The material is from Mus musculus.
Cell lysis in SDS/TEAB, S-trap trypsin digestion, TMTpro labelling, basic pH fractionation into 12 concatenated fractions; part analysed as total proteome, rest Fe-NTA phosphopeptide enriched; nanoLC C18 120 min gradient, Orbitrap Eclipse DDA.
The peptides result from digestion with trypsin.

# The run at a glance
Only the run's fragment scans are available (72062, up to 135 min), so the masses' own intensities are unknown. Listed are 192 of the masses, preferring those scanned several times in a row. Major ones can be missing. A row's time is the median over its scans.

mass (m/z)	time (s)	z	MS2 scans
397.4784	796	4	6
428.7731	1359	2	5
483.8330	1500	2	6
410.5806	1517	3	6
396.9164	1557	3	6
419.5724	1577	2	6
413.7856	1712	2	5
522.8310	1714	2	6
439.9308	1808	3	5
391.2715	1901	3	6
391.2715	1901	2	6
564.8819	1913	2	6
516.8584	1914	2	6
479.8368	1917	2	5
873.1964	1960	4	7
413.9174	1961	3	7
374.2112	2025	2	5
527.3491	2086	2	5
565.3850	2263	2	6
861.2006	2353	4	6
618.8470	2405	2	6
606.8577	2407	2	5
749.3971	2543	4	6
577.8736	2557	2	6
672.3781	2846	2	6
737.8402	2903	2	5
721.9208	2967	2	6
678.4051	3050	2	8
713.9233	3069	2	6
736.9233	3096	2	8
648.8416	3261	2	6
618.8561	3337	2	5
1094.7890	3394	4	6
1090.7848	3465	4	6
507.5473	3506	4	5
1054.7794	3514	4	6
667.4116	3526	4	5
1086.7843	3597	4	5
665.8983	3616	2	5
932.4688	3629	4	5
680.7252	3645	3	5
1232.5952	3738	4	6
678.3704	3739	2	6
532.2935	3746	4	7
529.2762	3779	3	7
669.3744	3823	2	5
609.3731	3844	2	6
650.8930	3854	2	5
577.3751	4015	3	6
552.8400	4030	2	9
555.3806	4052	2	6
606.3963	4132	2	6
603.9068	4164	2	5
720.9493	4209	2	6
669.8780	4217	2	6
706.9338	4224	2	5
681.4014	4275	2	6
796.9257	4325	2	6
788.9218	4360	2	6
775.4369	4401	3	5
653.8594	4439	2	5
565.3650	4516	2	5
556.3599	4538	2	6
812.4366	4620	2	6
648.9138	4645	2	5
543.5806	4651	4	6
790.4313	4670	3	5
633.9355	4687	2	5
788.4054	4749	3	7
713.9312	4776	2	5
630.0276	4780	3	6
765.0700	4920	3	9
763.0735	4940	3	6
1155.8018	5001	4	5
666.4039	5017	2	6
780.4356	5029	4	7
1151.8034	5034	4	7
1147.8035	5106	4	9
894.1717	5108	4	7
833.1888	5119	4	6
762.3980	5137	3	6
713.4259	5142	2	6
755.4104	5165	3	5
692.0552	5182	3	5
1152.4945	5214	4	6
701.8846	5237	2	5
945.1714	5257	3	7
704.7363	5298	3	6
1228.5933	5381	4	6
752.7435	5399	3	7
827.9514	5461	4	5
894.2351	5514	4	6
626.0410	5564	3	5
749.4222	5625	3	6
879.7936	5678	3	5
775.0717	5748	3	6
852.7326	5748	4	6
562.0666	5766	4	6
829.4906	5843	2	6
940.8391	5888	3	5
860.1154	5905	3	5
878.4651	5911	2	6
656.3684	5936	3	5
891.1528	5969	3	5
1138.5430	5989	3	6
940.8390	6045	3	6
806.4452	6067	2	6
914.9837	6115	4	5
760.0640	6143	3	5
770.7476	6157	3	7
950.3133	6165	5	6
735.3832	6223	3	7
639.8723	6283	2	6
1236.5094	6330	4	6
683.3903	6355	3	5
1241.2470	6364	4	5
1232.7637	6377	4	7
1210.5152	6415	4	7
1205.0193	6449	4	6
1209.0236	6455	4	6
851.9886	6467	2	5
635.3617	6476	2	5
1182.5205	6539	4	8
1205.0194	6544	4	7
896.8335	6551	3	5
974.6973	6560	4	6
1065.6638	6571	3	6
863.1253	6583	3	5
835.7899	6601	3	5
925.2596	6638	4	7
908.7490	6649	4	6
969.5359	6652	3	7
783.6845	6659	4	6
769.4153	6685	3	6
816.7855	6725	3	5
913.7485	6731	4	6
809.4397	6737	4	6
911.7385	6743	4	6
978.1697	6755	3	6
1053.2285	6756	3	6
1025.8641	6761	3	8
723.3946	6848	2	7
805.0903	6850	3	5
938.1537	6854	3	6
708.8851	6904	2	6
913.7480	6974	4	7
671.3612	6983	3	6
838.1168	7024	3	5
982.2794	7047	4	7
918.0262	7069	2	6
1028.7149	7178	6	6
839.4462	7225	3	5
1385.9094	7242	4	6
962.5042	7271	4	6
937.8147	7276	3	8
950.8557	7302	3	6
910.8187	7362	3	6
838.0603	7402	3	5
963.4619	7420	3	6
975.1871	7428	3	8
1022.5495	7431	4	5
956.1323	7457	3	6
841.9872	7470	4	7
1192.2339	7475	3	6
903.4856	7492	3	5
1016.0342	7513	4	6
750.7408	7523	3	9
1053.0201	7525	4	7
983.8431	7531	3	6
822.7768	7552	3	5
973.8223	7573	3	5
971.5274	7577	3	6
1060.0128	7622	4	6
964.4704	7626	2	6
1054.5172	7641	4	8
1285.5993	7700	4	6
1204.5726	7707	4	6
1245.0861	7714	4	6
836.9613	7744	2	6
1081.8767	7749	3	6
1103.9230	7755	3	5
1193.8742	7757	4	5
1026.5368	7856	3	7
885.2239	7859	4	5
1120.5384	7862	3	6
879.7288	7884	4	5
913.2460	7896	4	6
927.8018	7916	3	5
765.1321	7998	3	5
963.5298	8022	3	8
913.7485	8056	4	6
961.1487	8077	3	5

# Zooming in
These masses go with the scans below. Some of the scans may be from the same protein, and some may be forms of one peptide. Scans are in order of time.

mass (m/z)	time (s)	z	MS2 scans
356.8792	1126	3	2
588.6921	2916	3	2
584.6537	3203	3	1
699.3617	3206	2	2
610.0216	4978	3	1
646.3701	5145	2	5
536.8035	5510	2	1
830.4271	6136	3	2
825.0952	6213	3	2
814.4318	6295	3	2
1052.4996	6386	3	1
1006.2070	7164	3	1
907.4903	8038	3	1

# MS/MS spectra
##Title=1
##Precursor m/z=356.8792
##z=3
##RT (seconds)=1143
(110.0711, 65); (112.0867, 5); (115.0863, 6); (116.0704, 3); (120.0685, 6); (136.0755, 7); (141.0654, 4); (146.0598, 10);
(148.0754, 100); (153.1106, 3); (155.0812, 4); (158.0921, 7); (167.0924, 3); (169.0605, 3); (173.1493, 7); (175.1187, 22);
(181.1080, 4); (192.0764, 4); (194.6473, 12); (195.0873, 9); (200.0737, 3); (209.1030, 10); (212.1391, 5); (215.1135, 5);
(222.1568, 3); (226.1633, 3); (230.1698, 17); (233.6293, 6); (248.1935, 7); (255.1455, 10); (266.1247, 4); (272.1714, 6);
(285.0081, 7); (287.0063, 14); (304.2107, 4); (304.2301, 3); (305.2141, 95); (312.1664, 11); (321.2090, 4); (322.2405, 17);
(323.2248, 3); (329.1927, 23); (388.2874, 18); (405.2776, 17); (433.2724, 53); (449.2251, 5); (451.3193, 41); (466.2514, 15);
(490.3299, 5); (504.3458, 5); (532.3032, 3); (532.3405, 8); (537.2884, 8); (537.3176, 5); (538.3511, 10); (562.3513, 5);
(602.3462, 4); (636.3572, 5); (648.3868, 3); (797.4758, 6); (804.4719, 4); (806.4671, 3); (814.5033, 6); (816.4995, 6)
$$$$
Fragment ions: immonium H (110.0711); immonium R-NH3 (112.0867); y1-NH3 (158.0921); y1 (175.1187); y4²⁺ (233.6293); y2-NH3 (255.1455); internal AHG (266.1247); y2 (272.1714); tag ion (305.2141); y3-NH3 (312.1664); y3 (329.1927); a1 (405.2776); b1 (433.2724); y4-NH3 (449.2251); y4 (466.2514); a2 (504.3458); b2 (532.3405); y5 (537.2884); y6 (636.3572)
Best candidate: [TMTpro]-QVAHGPR (confidence 99%)
Source protein: a variant or close relative of Collagen alpha-2(XI) chain (Col11a2, Q64739)

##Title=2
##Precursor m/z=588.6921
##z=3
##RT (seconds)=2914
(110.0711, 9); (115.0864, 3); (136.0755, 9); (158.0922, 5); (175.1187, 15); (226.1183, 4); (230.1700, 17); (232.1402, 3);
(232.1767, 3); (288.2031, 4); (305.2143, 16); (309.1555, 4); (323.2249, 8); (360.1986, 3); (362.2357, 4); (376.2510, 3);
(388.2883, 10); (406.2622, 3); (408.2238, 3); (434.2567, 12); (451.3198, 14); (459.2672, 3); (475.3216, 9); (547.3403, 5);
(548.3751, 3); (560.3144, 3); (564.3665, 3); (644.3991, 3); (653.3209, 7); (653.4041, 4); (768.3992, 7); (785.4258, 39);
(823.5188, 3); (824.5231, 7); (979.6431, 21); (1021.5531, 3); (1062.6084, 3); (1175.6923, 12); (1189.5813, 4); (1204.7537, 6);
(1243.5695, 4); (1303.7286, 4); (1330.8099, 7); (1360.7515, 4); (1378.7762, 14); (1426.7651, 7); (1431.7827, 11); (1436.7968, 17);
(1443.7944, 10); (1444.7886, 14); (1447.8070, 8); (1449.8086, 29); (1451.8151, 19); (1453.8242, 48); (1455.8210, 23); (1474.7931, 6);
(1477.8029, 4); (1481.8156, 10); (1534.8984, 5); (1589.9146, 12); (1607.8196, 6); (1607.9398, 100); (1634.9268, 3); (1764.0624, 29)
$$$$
Fragment ions: y1-NH3 (158.0922); y1 (175.1187); y2 (232.1402); tag ion (305.2143); y3 (360.1986); a1 (406.2622); b1 (434.2567); y4 (459.2672); b2 (547.3403); y5 (560.3144); b6-H2O²⁺ (644.3991); b6²⁺ (653.4041); y7-NH3 (768.3992); y7 (785.4258); b3 (979.6431); b5 (1204.7537); y9 (1330.8099); prec (1764.0624)
Best candidate: [TMTpro]-ELK[TMTpro]PQTVQGR (confidence 99%)
Source protein: Tetratricopeptide repeat protein 21B (Ttc21b, Q0HA38)

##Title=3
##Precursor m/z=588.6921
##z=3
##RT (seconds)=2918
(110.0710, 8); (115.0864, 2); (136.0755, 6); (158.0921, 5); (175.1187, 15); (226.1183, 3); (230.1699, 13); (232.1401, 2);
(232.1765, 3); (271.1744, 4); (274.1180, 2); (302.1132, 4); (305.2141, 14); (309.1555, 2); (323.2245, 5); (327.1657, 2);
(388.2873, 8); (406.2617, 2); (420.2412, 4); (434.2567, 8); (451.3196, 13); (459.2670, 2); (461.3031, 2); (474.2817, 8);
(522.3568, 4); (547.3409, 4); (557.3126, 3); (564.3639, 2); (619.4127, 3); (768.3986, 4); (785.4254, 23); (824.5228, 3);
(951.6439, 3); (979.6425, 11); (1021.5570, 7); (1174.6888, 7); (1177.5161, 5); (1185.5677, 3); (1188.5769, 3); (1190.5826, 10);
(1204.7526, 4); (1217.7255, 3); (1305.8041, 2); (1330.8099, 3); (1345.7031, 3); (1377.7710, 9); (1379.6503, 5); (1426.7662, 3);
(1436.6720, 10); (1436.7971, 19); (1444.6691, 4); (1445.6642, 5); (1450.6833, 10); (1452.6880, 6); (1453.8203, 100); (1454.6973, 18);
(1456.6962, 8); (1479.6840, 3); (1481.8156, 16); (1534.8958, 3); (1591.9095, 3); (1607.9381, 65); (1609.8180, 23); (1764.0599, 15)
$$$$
Same precursor as scan 2 and at about the same time. Shared peaks include scan 2's b2, b3, b5, y1, y2, y4, y7 and y9.
Fragment ions: y1-NH3 (158.0921); y1 (175.1187); y2 (232.1401); tag ion (305.2141); a1 (406.2617); b1 (434.2567); y4 (459.2670); b2 (547.3409); y7-NH3 (768.3986); y7 (785.4254); a3 (951.6439); b3 (979.6425); b5 (1204.7526); y8 (1217.7255); b6 (1305.8041); y9 (1330.8099); prec (1764.0599)
Best candidate: [TMTpro]-ELK[TMTpro]PQTVQGR (confidence 99%)
Source protein: Tetratricopeptide repeat protein 21B (Ttc21b, Q0HA38)

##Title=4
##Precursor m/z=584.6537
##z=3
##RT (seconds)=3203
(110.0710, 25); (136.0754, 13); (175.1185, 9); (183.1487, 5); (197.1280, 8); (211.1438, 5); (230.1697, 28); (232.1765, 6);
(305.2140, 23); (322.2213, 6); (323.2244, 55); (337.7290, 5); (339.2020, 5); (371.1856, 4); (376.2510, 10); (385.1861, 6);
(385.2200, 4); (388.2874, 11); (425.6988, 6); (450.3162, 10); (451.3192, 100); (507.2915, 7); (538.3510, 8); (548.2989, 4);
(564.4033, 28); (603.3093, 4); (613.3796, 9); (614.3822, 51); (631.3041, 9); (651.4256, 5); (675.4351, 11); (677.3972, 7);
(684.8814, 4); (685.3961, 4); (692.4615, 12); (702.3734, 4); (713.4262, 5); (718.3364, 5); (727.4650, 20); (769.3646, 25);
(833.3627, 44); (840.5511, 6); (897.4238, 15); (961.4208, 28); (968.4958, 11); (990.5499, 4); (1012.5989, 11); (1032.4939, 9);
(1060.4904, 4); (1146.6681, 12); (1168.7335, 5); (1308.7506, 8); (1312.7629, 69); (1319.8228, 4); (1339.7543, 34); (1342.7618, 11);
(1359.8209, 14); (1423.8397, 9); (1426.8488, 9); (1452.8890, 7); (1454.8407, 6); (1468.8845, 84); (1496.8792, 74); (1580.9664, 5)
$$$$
Fragment ions: tag ion (305.2140); b3-CH4SO (371.1856); y1 (451.3192); y2 (564.4033); a5 (603.3093); b5 (631.3041); y3-NH3 (675.4351); y3 (692.4615); b6 (718.3364); b7-CH4SO (769.3646); b7 (833.3627); b8-CH4SO (897.4238); b8 (961.4208); a9 (1032.4939); b9 (1060.4904)
Best candidate: MM[Oxidation]RPVSDQVQIK[TMTpro] (confidence 55%); M[Oxidation]MRPVSDQVQIK[TMTpro] (confidence 25%); MMRP[Oxidation]VSDQVQIK[TMTpro] (confidence 20%)
The peaks do not settle the modification site.
Source protein: PAT complex subunit CCDC47 (Ccdc47, Q9D024)

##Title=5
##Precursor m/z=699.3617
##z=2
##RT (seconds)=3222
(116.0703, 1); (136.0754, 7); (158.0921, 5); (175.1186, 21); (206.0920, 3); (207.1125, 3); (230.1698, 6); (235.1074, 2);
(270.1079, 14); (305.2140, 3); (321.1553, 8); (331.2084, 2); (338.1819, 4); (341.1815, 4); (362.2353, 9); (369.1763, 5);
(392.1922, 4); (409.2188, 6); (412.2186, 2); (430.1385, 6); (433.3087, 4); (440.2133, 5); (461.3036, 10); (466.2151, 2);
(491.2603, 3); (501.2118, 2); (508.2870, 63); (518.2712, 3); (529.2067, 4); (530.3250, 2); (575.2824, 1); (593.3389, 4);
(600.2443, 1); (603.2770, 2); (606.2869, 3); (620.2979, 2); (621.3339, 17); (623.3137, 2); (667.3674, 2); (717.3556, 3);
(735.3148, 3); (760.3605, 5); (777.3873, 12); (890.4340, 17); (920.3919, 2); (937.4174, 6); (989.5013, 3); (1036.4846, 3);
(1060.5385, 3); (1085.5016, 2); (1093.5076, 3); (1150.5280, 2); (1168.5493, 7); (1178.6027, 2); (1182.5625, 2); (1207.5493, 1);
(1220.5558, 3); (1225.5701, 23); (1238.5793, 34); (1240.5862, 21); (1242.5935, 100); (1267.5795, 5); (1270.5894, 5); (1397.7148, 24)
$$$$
Fragment ions: immonium Y (136.0754); y1-NH3 (158.0921); y1 (175.1186); internal AY-CO (207.1125); internal AY (235.1074); internal PGD (270.1079); tag ion (305.2140); y2-NH3 (321.1553); y2 (338.1819); b1 (362.2353); internal PGDV (369.1763); y3-NH3 (392.1922); y3 (409.2188); internal C[Carbamidomethyl]PGD (430.1385); a2 (433.3087); internal PGDVA (440.2133); b2 (461.3036); y4-NH3 (491.2603); y4 (508.2870); a3 (593.3389); internal PGDVAY (603.2770); y5-NH3 (606.2869); b3 (621.3339); y5 (623.3137); y7-NH3 (760.3605); y7 (777.3873); b6 (890.4340); y8-NH3 (920.3919); y8 (937.4174); b7 (989.5013); y9 (1036.4846); b8 (1060.5385); prec (1397.7148)
Best candidate: [TMTpro]-GVC[Carbamidomethyl]PGDVAYR (confidence 99%)
Source protein: Collagen alpha-2(XI) chain (Col11a2, Q64739)

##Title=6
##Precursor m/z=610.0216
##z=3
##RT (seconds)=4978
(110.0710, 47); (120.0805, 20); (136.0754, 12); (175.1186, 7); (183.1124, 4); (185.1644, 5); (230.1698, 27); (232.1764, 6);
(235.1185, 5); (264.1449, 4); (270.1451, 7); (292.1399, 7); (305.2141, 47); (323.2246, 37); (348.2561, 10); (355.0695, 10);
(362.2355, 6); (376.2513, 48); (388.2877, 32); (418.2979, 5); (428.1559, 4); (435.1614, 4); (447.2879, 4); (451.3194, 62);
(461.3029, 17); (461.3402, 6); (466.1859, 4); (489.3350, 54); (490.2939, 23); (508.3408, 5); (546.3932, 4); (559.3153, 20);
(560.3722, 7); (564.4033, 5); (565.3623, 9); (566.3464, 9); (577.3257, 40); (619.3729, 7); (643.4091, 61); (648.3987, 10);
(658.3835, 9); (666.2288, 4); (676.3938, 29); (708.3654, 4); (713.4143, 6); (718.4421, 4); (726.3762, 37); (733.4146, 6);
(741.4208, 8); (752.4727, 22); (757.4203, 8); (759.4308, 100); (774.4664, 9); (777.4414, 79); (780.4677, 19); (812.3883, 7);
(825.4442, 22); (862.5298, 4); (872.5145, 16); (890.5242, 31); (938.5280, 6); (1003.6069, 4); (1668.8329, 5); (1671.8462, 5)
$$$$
Fragment ions: tag ion (305.2141); b1 (362.2355); y1 (451.3194); b2 (490.2939); b3-H2O (559.3153); b3 (577.3257); a4 (648.3987); b4-H2O (658.3835); b4 (676.3938); y3-H2O (708.3654); y3 (726.3762); b5-H2O (759.4308); b5 (777.4414); y4 (825.4442); a6 (862.5298); b6-H2O (872.5145); b6 (890.5242); y5 (938.5280); b7 (1003.6069)
Best candidate: [TMTpro]-GQSVTLIVDC[Carbamidomethyl]K[TMTpro] (confidence 98%)
Source protein: Collagen alpha-2(XI) chain (Col11a2, Q64739)

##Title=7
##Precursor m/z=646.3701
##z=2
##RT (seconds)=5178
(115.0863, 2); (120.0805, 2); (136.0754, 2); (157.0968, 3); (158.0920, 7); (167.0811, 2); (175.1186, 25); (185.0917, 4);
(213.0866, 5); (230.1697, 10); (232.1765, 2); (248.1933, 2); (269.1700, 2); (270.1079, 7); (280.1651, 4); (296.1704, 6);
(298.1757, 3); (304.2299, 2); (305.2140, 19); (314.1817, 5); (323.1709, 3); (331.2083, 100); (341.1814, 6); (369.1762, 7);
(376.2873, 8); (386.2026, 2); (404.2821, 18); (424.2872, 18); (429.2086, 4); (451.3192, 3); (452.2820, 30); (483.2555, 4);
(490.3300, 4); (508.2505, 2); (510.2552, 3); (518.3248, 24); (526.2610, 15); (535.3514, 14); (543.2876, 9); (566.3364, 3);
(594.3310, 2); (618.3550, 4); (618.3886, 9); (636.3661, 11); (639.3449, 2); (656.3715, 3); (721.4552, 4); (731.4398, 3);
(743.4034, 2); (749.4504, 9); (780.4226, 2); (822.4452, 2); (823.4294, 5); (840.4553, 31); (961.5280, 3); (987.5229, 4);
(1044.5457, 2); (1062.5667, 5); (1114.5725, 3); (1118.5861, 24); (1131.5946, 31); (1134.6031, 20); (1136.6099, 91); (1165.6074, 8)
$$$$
Fragment ions: immonium F (120.0805); internal GV (157.0968); y1-NH3 (158.0920); internal PS-H2O (167.0811); y1 (175.1186); internal PS (185.0917); internal PD (213.0866); internal PDG (270.1079); internal PSL-H2O (280.1651); internal PSL (298.1757); tag ion (305.2140); y3-NH3 (314.1817); y3 (331.2083); internal PDGV (369.1762); a1 (424.2872); y4-NH3 (429.2086); b1 (452.2820); internal PSLPD (510.2552); y5-NH3 (526.2610); y5 (543.2876); b3-H2O (618.3550); b3 (636.3661); y6-NH3 (639.3449); y6 (656.3715); a4 (721.4552); b4-H2O (731.4398); y7 (743.4034); b4 (749.4504); y8-H2O (822.4452); y8-NH3 (823.4294); y8 (840.4553); b6 (961.5280)
Best candidate: [TMTpro]-FPSLPDGVR (confidence 99%)
Source protein: Collagen alpha-2(XI) chain (Col11a2, Q64739)

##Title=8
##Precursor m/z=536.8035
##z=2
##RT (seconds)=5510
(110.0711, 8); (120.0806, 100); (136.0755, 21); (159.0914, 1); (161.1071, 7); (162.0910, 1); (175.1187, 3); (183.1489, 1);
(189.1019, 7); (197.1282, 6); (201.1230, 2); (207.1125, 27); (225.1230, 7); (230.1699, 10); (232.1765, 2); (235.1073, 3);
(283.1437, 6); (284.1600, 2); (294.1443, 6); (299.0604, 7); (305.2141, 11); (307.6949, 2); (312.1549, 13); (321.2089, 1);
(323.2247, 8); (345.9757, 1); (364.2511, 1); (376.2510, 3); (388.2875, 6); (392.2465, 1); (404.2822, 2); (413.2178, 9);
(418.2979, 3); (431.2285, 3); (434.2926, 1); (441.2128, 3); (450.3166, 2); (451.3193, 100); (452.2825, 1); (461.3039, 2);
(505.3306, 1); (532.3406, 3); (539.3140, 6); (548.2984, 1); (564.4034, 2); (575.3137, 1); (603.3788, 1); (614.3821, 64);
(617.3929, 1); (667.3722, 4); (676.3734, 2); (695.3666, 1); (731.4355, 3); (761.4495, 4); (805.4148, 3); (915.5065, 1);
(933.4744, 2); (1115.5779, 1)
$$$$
Fragment ions: none made
Best candidate: unidentified

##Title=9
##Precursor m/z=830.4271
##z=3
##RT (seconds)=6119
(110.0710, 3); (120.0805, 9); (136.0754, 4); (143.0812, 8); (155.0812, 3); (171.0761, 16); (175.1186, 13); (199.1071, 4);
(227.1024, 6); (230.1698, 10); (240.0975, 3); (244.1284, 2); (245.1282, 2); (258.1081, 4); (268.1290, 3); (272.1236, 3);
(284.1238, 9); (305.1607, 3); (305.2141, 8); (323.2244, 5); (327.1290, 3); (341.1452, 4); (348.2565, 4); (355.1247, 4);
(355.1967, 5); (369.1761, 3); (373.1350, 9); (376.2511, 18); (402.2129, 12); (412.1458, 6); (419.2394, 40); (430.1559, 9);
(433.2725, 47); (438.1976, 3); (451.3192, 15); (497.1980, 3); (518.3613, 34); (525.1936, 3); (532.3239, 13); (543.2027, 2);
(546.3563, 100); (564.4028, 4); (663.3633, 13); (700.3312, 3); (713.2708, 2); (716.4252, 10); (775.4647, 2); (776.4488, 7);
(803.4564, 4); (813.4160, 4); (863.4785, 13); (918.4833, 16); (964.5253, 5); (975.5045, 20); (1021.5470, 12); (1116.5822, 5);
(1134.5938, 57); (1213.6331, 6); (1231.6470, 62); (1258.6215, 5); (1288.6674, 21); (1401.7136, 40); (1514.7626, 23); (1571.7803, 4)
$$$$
Fragment ions: immonium F (120.0805); internal P[Oxidation]G-CO (143.0812); internal GP (155.0812); internal P[Oxidation]G (171.0761); y1 (175.1186); internal P[Oxidation]P[Oxidation]-CO (199.1071); internal P[Oxidation]P[Oxidation] (227.1024); internal P[Oxidation]GS-H2O (240.0975); internal PF (245.1282); internal P[Oxidation]GS (258.1081); internal P[Oxidation]GP (268.1290); internal P[Oxidation]GT (272.1236); internal GP[Oxidation]P[Oxidation] (284.1238); y2-NH3 (305.1607); tag ion (305.2141); internal GP[Oxidation]P[Oxidation]G (341.1452); a1 (348.2565); internal PP[Oxidation]GT (369.1761); internal P[Oxidation]GSD (373.1350); b1 (376.2511); y3-NH3 (402.2129); y3 (419.2394); internal P[Oxidation]GSDG (430.1559); b2 (433.2725); internal P[Oxidation]GPP[Oxidation]G (438.1976); a3 (518.3613); y4 (532.3239); internal P[Oxidation]GSDGP[Oxidation] (543.2027); b3 (546.3563); y5 (663.3633); b5 (716.4252); a6 (775.4647); y6 (776.4488); b6 (803.4564); y7 (863.4785); b7 (918.4833); y8 (964.5253); b8 (975.5045); y9 (1021.5470); y10-H2O (1116.5822); y10 (1134.5938); y11-H2O (1213.6331); y11 (1231.6470); b11 (1258.6215); y12 (1288.6674); y13 (1401.7136); y14 (1514.7626); y15 (1571.7803)
Best candidate: [TMTpro]-AGLP[Oxidation]GSDGP[Oxidation]P[Oxidation]GPP[Oxidation]GTSLMLPFR (confidence 75%); another sequence or form (confidence 25%)
Source protein: Collagen alpha-2(XI) chain (Col11a2, Q64739), if the peptide is right

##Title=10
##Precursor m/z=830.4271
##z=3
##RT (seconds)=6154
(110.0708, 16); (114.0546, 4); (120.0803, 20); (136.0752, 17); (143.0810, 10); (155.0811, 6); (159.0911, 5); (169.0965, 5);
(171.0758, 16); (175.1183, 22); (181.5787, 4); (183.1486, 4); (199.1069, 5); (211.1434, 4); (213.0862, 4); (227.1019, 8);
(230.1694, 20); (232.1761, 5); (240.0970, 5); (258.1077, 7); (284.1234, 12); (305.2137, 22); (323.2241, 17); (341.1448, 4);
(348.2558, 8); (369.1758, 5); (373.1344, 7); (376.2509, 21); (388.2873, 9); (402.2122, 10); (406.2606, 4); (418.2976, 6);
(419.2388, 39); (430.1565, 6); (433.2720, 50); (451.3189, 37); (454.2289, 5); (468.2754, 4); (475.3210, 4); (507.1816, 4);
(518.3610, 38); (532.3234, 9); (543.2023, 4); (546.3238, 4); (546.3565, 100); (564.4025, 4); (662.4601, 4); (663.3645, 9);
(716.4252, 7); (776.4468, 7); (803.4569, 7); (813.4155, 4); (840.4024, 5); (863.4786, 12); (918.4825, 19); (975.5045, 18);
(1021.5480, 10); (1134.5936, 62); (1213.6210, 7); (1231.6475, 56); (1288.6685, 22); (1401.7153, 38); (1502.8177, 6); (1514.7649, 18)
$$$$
Fragment ions: immonium F (120.0803); internal P[Oxidation]G-CO (143.0810); internal GP (155.0811); internal P[Oxidation]G (171.0758); y1 (175.1183); internal LP-CO (183.1486); internal P[Oxidation]P[Oxidation]-CO (199.1069); internal LP (211.1434); internal P[Oxidation]P[Oxidation] (227.1019); internal P[Oxidation]GS-H2O (240.0970); internal P[Oxidation]GS (258.1077); internal GP[Oxidation]P[Oxidation] (284.1234); tag ion (305.2137); internal GP[Oxidation]P[Oxidation]G (341.1448); a1 (348.2558); internal PP[Oxidation]GT (369.1758); internal P[Oxidation]GSD (373.1344); b1 (376.2509); y3-NH3 (402.2122); y3 (419.2388); internal P[Oxidation]GSDG (430.1565); b2 (433.2720); a3 (518.3610); y4 (532.3234); internal P[Oxidation]GSDGP[Oxidation] (543.2023); b3 (546.3565); y5 (663.3645); b5 (716.4252); y6 (776.4468); b6 (803.4569); y7 (863.4786); b7 (918.4825); b8 (975.5045); y9 (1021.5480); y10 (1134.5936); y11 (1231.6475); y12 (1288.6685); y13 (1401.7153); y14 (1514.7649)
Best candidate: [TMTpro]-AGLP[Oxidation]GSDGP[Oxidation]P[Oxidation]GPP[Oxidation]GTSLMLPFR (confidence 75%); another sequence or form (confidence 25%)
Source protein: Collagen alpha-2(XI) chain (Col11a2, Q64739), if the peptide is right

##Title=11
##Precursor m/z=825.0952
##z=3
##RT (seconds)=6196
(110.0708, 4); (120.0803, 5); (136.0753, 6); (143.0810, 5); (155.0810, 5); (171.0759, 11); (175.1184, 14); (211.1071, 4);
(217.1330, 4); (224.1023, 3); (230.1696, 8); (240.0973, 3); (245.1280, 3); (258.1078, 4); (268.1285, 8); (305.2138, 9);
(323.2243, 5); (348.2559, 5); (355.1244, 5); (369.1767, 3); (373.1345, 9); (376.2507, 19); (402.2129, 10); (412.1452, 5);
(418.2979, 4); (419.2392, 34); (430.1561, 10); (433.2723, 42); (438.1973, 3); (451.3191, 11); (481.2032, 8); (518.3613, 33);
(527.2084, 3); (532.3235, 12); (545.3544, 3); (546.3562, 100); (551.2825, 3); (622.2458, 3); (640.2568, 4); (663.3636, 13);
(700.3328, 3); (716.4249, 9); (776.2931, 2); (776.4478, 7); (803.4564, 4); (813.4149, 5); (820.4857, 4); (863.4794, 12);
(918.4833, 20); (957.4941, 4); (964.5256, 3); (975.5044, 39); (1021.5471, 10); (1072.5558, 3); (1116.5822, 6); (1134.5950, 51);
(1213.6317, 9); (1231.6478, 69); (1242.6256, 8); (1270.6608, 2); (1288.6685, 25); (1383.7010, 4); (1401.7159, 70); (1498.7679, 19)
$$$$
Fragment ions: immonium F (120.0803); internal P[Oxidation]G-CO (143.0810); internal GP (155.0810); internal P[Oxidation]G (171.0759); y1 (175.1184); internal PP[Oxidation] (211.1071); internal PF-CO (217.1330); internal P[Oxidation]GS-H2O (240.0973); internal PF (245.1280); internal P[Oxidation]GS (258.1078); internal GPP[Oxidation] (268.1285); tag ion (305.2138); a1 (348.2559); internal PP[Oxidation]GT (369.1767); internal P[Oxidation]GSD (373.1345); b1 (376.2507); y3-NH3 (402.2129); y3 (419.2392); internal P[Oxidation]GSDG (430.1561); b2 (433.2723); internal P[Oxidation]GPP[Oxidation]G (438.1973); a3 (518.3613); internal P[Oxidation]GSDGP (527.2084); y4 (532.3235); b3 (546.3562); y5 (663.3636); b5 (716.4249); y6 (776.4478); b6 (803.4564); y7 (863.4794); b7 (918.4833); b8-H2O (957.4941); y8 (964.5256); b8 (975.5044); y9 (1021.5471); b9 (1072.5558); y10-H2O (1116.5822); y10 (1134.5950); y11-H2O (1213.6317); y11 (1231.6478); b11 (1242.6256); y12-H2O (1270.6608); y12 (1288.6685); y13-H2O (1383.7010); y13 (1401.7159); y14 (1498.7679)
Best candidate: [TMTpro]-AGLP[Oxidation]GSDGPP[Oxidation]GPP[Oxidation]GTSLMLPFR (confidence 75%); another sequence or form (confidence 25%)
Source protein: Collagen alpha-2(XI) chain (Col11a2, Q64739), if the peptide is right

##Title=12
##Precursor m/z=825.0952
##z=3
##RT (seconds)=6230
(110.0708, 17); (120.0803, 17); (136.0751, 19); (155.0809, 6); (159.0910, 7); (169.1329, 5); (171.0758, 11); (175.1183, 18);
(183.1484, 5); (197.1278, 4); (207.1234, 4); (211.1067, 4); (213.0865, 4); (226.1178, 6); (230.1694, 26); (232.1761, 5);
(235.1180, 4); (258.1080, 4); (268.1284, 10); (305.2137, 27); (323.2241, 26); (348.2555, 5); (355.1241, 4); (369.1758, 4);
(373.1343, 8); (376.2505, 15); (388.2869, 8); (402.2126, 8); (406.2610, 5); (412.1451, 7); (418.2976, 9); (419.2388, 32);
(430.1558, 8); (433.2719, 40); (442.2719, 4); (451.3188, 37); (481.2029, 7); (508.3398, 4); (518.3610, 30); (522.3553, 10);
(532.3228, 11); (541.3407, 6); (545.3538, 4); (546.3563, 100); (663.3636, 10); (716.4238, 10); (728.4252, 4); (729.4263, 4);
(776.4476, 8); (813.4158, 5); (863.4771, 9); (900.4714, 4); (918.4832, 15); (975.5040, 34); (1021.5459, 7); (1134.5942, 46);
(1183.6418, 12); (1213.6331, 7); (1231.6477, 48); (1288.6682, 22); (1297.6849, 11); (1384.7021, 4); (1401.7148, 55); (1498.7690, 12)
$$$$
Fragment ions: immonium F (120.0803); internal GP (155.0809); internal P[Oxidation]G (171.0758); y1 (175.1183); internal PP[Oxidation] (211.1067); internal P[Oxidation]GS (258.1080); internal GPP[Oxidation] (268.1284); tag ion (305.2137); a1 (348.2555); internal PP[Oxidation]GT (369.1758); internal P[Oxidation]GSD (373.1343); b1 (376.2505); y3-NH3 (402.2126); y3 (419.2388); internal P[Oxidation]GSDG (430.1558); b2 (433.2719); a3 (518.3610); y4 (532.3228); b3 (546.3563); y5 (663.3636); b5 (716.4238); y6 (776.4476); y7 (863.4771); b7-H2O (900.4714); b7 (918.4832); b8 (975.5040); y9 (1021.5459); y10 (1134.5942); y11-H2O (1213.6331); y11 (1231.6477); y12 (1288.6682); y13 (1401.7148); y14 (1498.7690)
Best candidate: [TMTpro]-AGLP[Oxidation]GSDGPP[Oxidation]GPP[Oxidation]GTSLMLPFR (confidence 75%); another sequence or form (confidence 25%)
Source protein: Collagen alpha-2(XI) chain (Col11a2, Q64739), if the peptide is right

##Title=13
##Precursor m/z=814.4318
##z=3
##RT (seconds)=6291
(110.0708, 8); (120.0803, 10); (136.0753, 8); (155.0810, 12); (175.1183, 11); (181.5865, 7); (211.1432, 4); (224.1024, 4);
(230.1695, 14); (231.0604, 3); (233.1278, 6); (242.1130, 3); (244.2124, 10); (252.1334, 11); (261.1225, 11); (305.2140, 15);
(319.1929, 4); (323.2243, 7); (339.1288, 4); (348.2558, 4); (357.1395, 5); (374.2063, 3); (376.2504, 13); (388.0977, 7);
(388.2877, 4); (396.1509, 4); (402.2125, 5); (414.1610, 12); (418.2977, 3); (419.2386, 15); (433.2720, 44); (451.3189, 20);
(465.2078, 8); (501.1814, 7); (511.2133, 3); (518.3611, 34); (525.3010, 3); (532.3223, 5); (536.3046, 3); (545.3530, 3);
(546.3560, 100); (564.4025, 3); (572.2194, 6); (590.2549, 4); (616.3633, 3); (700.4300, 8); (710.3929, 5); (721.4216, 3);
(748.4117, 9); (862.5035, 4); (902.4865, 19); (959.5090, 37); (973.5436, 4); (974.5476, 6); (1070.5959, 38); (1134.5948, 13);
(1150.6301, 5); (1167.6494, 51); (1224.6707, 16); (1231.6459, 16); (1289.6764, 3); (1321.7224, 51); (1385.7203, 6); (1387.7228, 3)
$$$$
Fragment ions: immonium F (120.0803); internal PG (155.0810); y1 (175.1183); internal LP (211.1432); internal PGS-H2O (224.1024); internal PGS (242.1130); internal GPP (252.1334); tag ion (305.2140); a1 (348.2558); internal PGSD (357.1395); b1 (376.2504); y3-NH3 (402.2125); internal PGSDG (414.1610); y3 (419.2386); b2 (433.2720); internal PGSDGP (511.2133); a3 (518.3611); y4 (532.3223); b3 (546.3560); b5 (700.4300); b7 (902.4865); b8 (959.5090); y9-CH4SO (973.5436); y10-CH4SO (1070.5959); y10 (1134.5948); y11-CH4SO (1167.6494); y12-CH4SO (1224.6707); y11 (1231.6459); b12-H2O (1289.6764); y13-CH4SO (1321.7224); y13 (1385.7203)
Best candidate: [TMTpro]-AGLPGSDGPPGPPGTSLM[Oxidation]LPFR (confidence 99%)
Source protein: Collagen alpha-2(XI) chain (Col11a2, Q64739)

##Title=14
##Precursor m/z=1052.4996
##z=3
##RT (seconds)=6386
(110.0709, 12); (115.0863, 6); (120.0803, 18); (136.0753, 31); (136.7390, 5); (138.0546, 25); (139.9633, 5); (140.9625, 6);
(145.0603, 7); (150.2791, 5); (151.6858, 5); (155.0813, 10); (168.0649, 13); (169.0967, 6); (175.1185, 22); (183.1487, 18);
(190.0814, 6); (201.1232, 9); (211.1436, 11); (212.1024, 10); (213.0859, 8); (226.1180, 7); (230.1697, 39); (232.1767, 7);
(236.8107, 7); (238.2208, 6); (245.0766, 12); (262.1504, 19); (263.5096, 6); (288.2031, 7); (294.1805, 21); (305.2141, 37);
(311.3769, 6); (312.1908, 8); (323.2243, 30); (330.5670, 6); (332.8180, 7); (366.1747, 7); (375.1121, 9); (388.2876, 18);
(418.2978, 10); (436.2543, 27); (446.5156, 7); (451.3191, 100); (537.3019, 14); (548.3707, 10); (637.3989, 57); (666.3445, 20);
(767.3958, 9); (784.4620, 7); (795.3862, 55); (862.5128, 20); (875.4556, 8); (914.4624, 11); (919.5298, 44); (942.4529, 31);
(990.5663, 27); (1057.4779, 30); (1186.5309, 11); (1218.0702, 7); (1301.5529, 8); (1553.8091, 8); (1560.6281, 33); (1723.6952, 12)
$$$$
Fragment ions: immonium F (120.0803); immonium Y (136.0753); internal SG (145.0603); internal GP (155.0813); internal PL-CO (183.1487); internal PL (211.1436); internal PQ (226.1180); internal DE (245.0766); internal PLT-H2O (294.1805); tag ion (305.2141); internal PLT (312.1908); internal DSGD (375.1121); b1 (436.2543); y1 (451.3191); b2 (537.3019); y2 (637.3989); b3 (666.3445); a4 (767.3958); b4 (795.3862); y4 (862.5128); y13-H2O²⁺ (875.4556); a5 (914.4624); y5 (919.5298); b5 (942.4529); y6 (990.5663); b6 (1057.4779); b7 (1186.5309); b8 (1301.5529); b11 (1560.6281); b12 (1723.6952)
Best candidate: [TMTpro]-MTEEFDEDSGDYPLTMAGPQWK[TMTpro] (confidence 99%)
Source protein: Cohesin subunit SA-2 (Stag2, O35638)

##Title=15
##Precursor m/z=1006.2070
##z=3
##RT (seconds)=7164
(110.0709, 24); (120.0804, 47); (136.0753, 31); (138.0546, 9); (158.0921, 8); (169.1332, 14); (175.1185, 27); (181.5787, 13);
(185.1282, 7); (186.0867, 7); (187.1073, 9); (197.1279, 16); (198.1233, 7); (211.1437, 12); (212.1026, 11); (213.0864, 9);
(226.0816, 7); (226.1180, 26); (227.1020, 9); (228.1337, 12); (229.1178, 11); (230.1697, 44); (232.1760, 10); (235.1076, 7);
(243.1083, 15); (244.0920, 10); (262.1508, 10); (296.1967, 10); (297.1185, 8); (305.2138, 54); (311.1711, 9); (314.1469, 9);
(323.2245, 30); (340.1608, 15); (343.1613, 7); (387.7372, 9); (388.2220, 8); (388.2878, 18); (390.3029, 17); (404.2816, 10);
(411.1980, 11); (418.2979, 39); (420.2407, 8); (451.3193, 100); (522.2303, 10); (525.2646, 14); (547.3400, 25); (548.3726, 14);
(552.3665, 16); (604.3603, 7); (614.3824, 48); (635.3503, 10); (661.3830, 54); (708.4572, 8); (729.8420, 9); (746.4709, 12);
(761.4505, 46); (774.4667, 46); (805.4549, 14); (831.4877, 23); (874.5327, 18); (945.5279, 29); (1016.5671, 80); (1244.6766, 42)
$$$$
Fragment ions: immonium F (120.0804); immonium Y (136.0753); internal NA-CO (158.0921); internal AL (185.1282); internal NA (186.0867); internal PQ-CO (198.1233); internal EN-H2O (226.0816); internal PQ (226.1180); internal EP (227.1020); internal NL (228.1337); internal LD (229.1178); internal QN (243.1083); internal EN (244.0920); tag ion (305.2138); internal QNA (314.1469); internal PQN (340.1608); a1 (390.3029); internal PQNA (411.1980); b1 (418.2979); y1 (451.3193); b2 (547.3400); y2 (614.3824); b3 (661.3830); a4 (746.4709); y3 (761.4505); b4 (774.4667); b5 (831.4877); y4 (874.5327); b6 (945.5279); b7 (1016.5671); b9 (1244.6766)
Best candidate: [TMTpro]-LENLGNALDVMEPQNAQLFYK[TMTpro] as its M+1 isotope (confidence 85%); [TMTpro]-LENLGNALDVMEPQN[Deamidated]AQLFYK[TMTpro] (confidence 5%)
Either deamidation, or the instrument picked a heavier isotope.
Source protein: Tetratricopeptide repeat protein 21B (Ttc21b, Q0HA38)

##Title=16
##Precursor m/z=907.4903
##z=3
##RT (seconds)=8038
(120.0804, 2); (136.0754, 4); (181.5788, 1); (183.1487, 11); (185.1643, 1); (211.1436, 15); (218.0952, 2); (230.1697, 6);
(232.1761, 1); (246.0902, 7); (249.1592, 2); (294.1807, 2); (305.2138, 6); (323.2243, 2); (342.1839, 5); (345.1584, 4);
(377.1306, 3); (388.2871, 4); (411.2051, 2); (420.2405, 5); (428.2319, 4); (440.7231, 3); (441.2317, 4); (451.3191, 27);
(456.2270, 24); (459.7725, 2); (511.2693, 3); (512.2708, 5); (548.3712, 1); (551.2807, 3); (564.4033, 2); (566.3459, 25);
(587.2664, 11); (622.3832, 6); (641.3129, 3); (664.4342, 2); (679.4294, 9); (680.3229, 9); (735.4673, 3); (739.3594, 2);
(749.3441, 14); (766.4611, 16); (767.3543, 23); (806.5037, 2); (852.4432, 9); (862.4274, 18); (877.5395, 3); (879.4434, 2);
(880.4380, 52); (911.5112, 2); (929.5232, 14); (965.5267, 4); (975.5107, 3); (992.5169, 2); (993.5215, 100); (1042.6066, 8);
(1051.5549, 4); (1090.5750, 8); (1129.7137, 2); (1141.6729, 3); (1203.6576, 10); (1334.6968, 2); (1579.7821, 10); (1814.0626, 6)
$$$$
Fragment ions: immonium Y (136.0754); internal LP-CO (183.1487); internal LP (211.1436); internal MN-CO (218.0952); internal MN (246.0902); tag ion (305.2138); internal PLM (342.1839); internal NMV (345.1584); internal MNM (377.1306); b1 (420.2405); y1 (451.3191); internal PLMN (456.2270); b2 (551.2807); y2 (566.3459); internal PLMNM (587.2664); y3 (679.4294); b3 (680.3229); a4 (739.3594); b4-H2O (749.3441); y4 (766.4611); b4 (767.3543); a5 (852.4432); b5-H2O (862.4274); b5 (880.4380); y5-H2O (911.5112); y5 (929.5232); a6 (965.5267); b6-H2O (975.5107); b6 (993.5215); y6 (1042.6066); b7 (1090.5750); y7 (1141.6729); b8 (1203.6576); b9 (1334.6968); b11 (1579.7821)
Best candidate: [TMTpro]-DMESLLPLMNMVIYSIDK[TMTpro] (confidence 99%)
Source protein: PAT complex subunit CCDC47 (Ccdc47, Q9D024)

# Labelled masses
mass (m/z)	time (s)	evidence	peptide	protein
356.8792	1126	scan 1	[TMTpro]-QVAHGPR	a variant or close relative of Col11a2
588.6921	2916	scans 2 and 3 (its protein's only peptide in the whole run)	[TMTpro]-ELK[TMTpro]PQTVQGR	Ttc21b (rests on one peptide)
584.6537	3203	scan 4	MM[Oxidation]RPVSDQVQIK[TMTpro] (site uncertain)	Ccdc47
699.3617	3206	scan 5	[TMTpro]-GVC[Carbamidomethyl]PGDVAYR	Col11a2
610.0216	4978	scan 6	[TMTpro]-GQSVTLIVDC[Carbamidomethyl]K[TMTpro]	Col11a2
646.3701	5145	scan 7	[TMTpro]-FPSLPDGVR	Col11a2
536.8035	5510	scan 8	no label	-
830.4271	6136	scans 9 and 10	[TMTpro]-AGLP[Oxidation]GSDGP[Oxidation]P[Oxidation]GPP[Oxidation]GTSLMLPFR (uncertain)	Col11a2, if the peptide is right
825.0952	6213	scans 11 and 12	[TMTpro]-AGLP[Oxidation]GSDGPP[Oxidation]GPP[Oxidation]GTSLMLPFR (uncertain)	Col11a2, if the peptide is right
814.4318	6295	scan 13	[TMTpro]-AGLPGSDGPPGPPGTSLM[Oxidation]LPFR	Col11a2
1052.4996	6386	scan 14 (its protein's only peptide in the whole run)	[TMTpro]-MTEEFDEDSGDYPLTMAGPQWK[TMTpro]	Stag2 (rests on one peptide)
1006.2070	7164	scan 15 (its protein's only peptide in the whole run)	[TMTpro]-LENLGNALDVMEPQNAQLFYK[TMTpro] as its M+1 isotope	Ttc21b (rests on one peptide)
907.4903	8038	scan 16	[TMTpro]-DMESLLPLMNMVIYSIDK[TMTpro]	Ccdc47

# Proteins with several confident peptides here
- Scans 1, 5, 6, 7 and 13: 5 peptides of Collagen alpha-2(XI) chain (Col11a2, Q64739) or of its close relatives. Scans 9, 10, 11 and 12 may belong here too.
- Scans 2, 3 and 15: 2 peptides of Tetratricopeptide repeat protein 21B (Ttc21b, Q0HA38). These scans cover residues 270-290 and 1109-1118 of its 1315 residues.
- Scans 4 and 16: 2 peptides of PAT complex subunit CCDC47 (Ccdc47, Q9D024). These scans cover residues 237-248 and 375-392 of its 483 residues.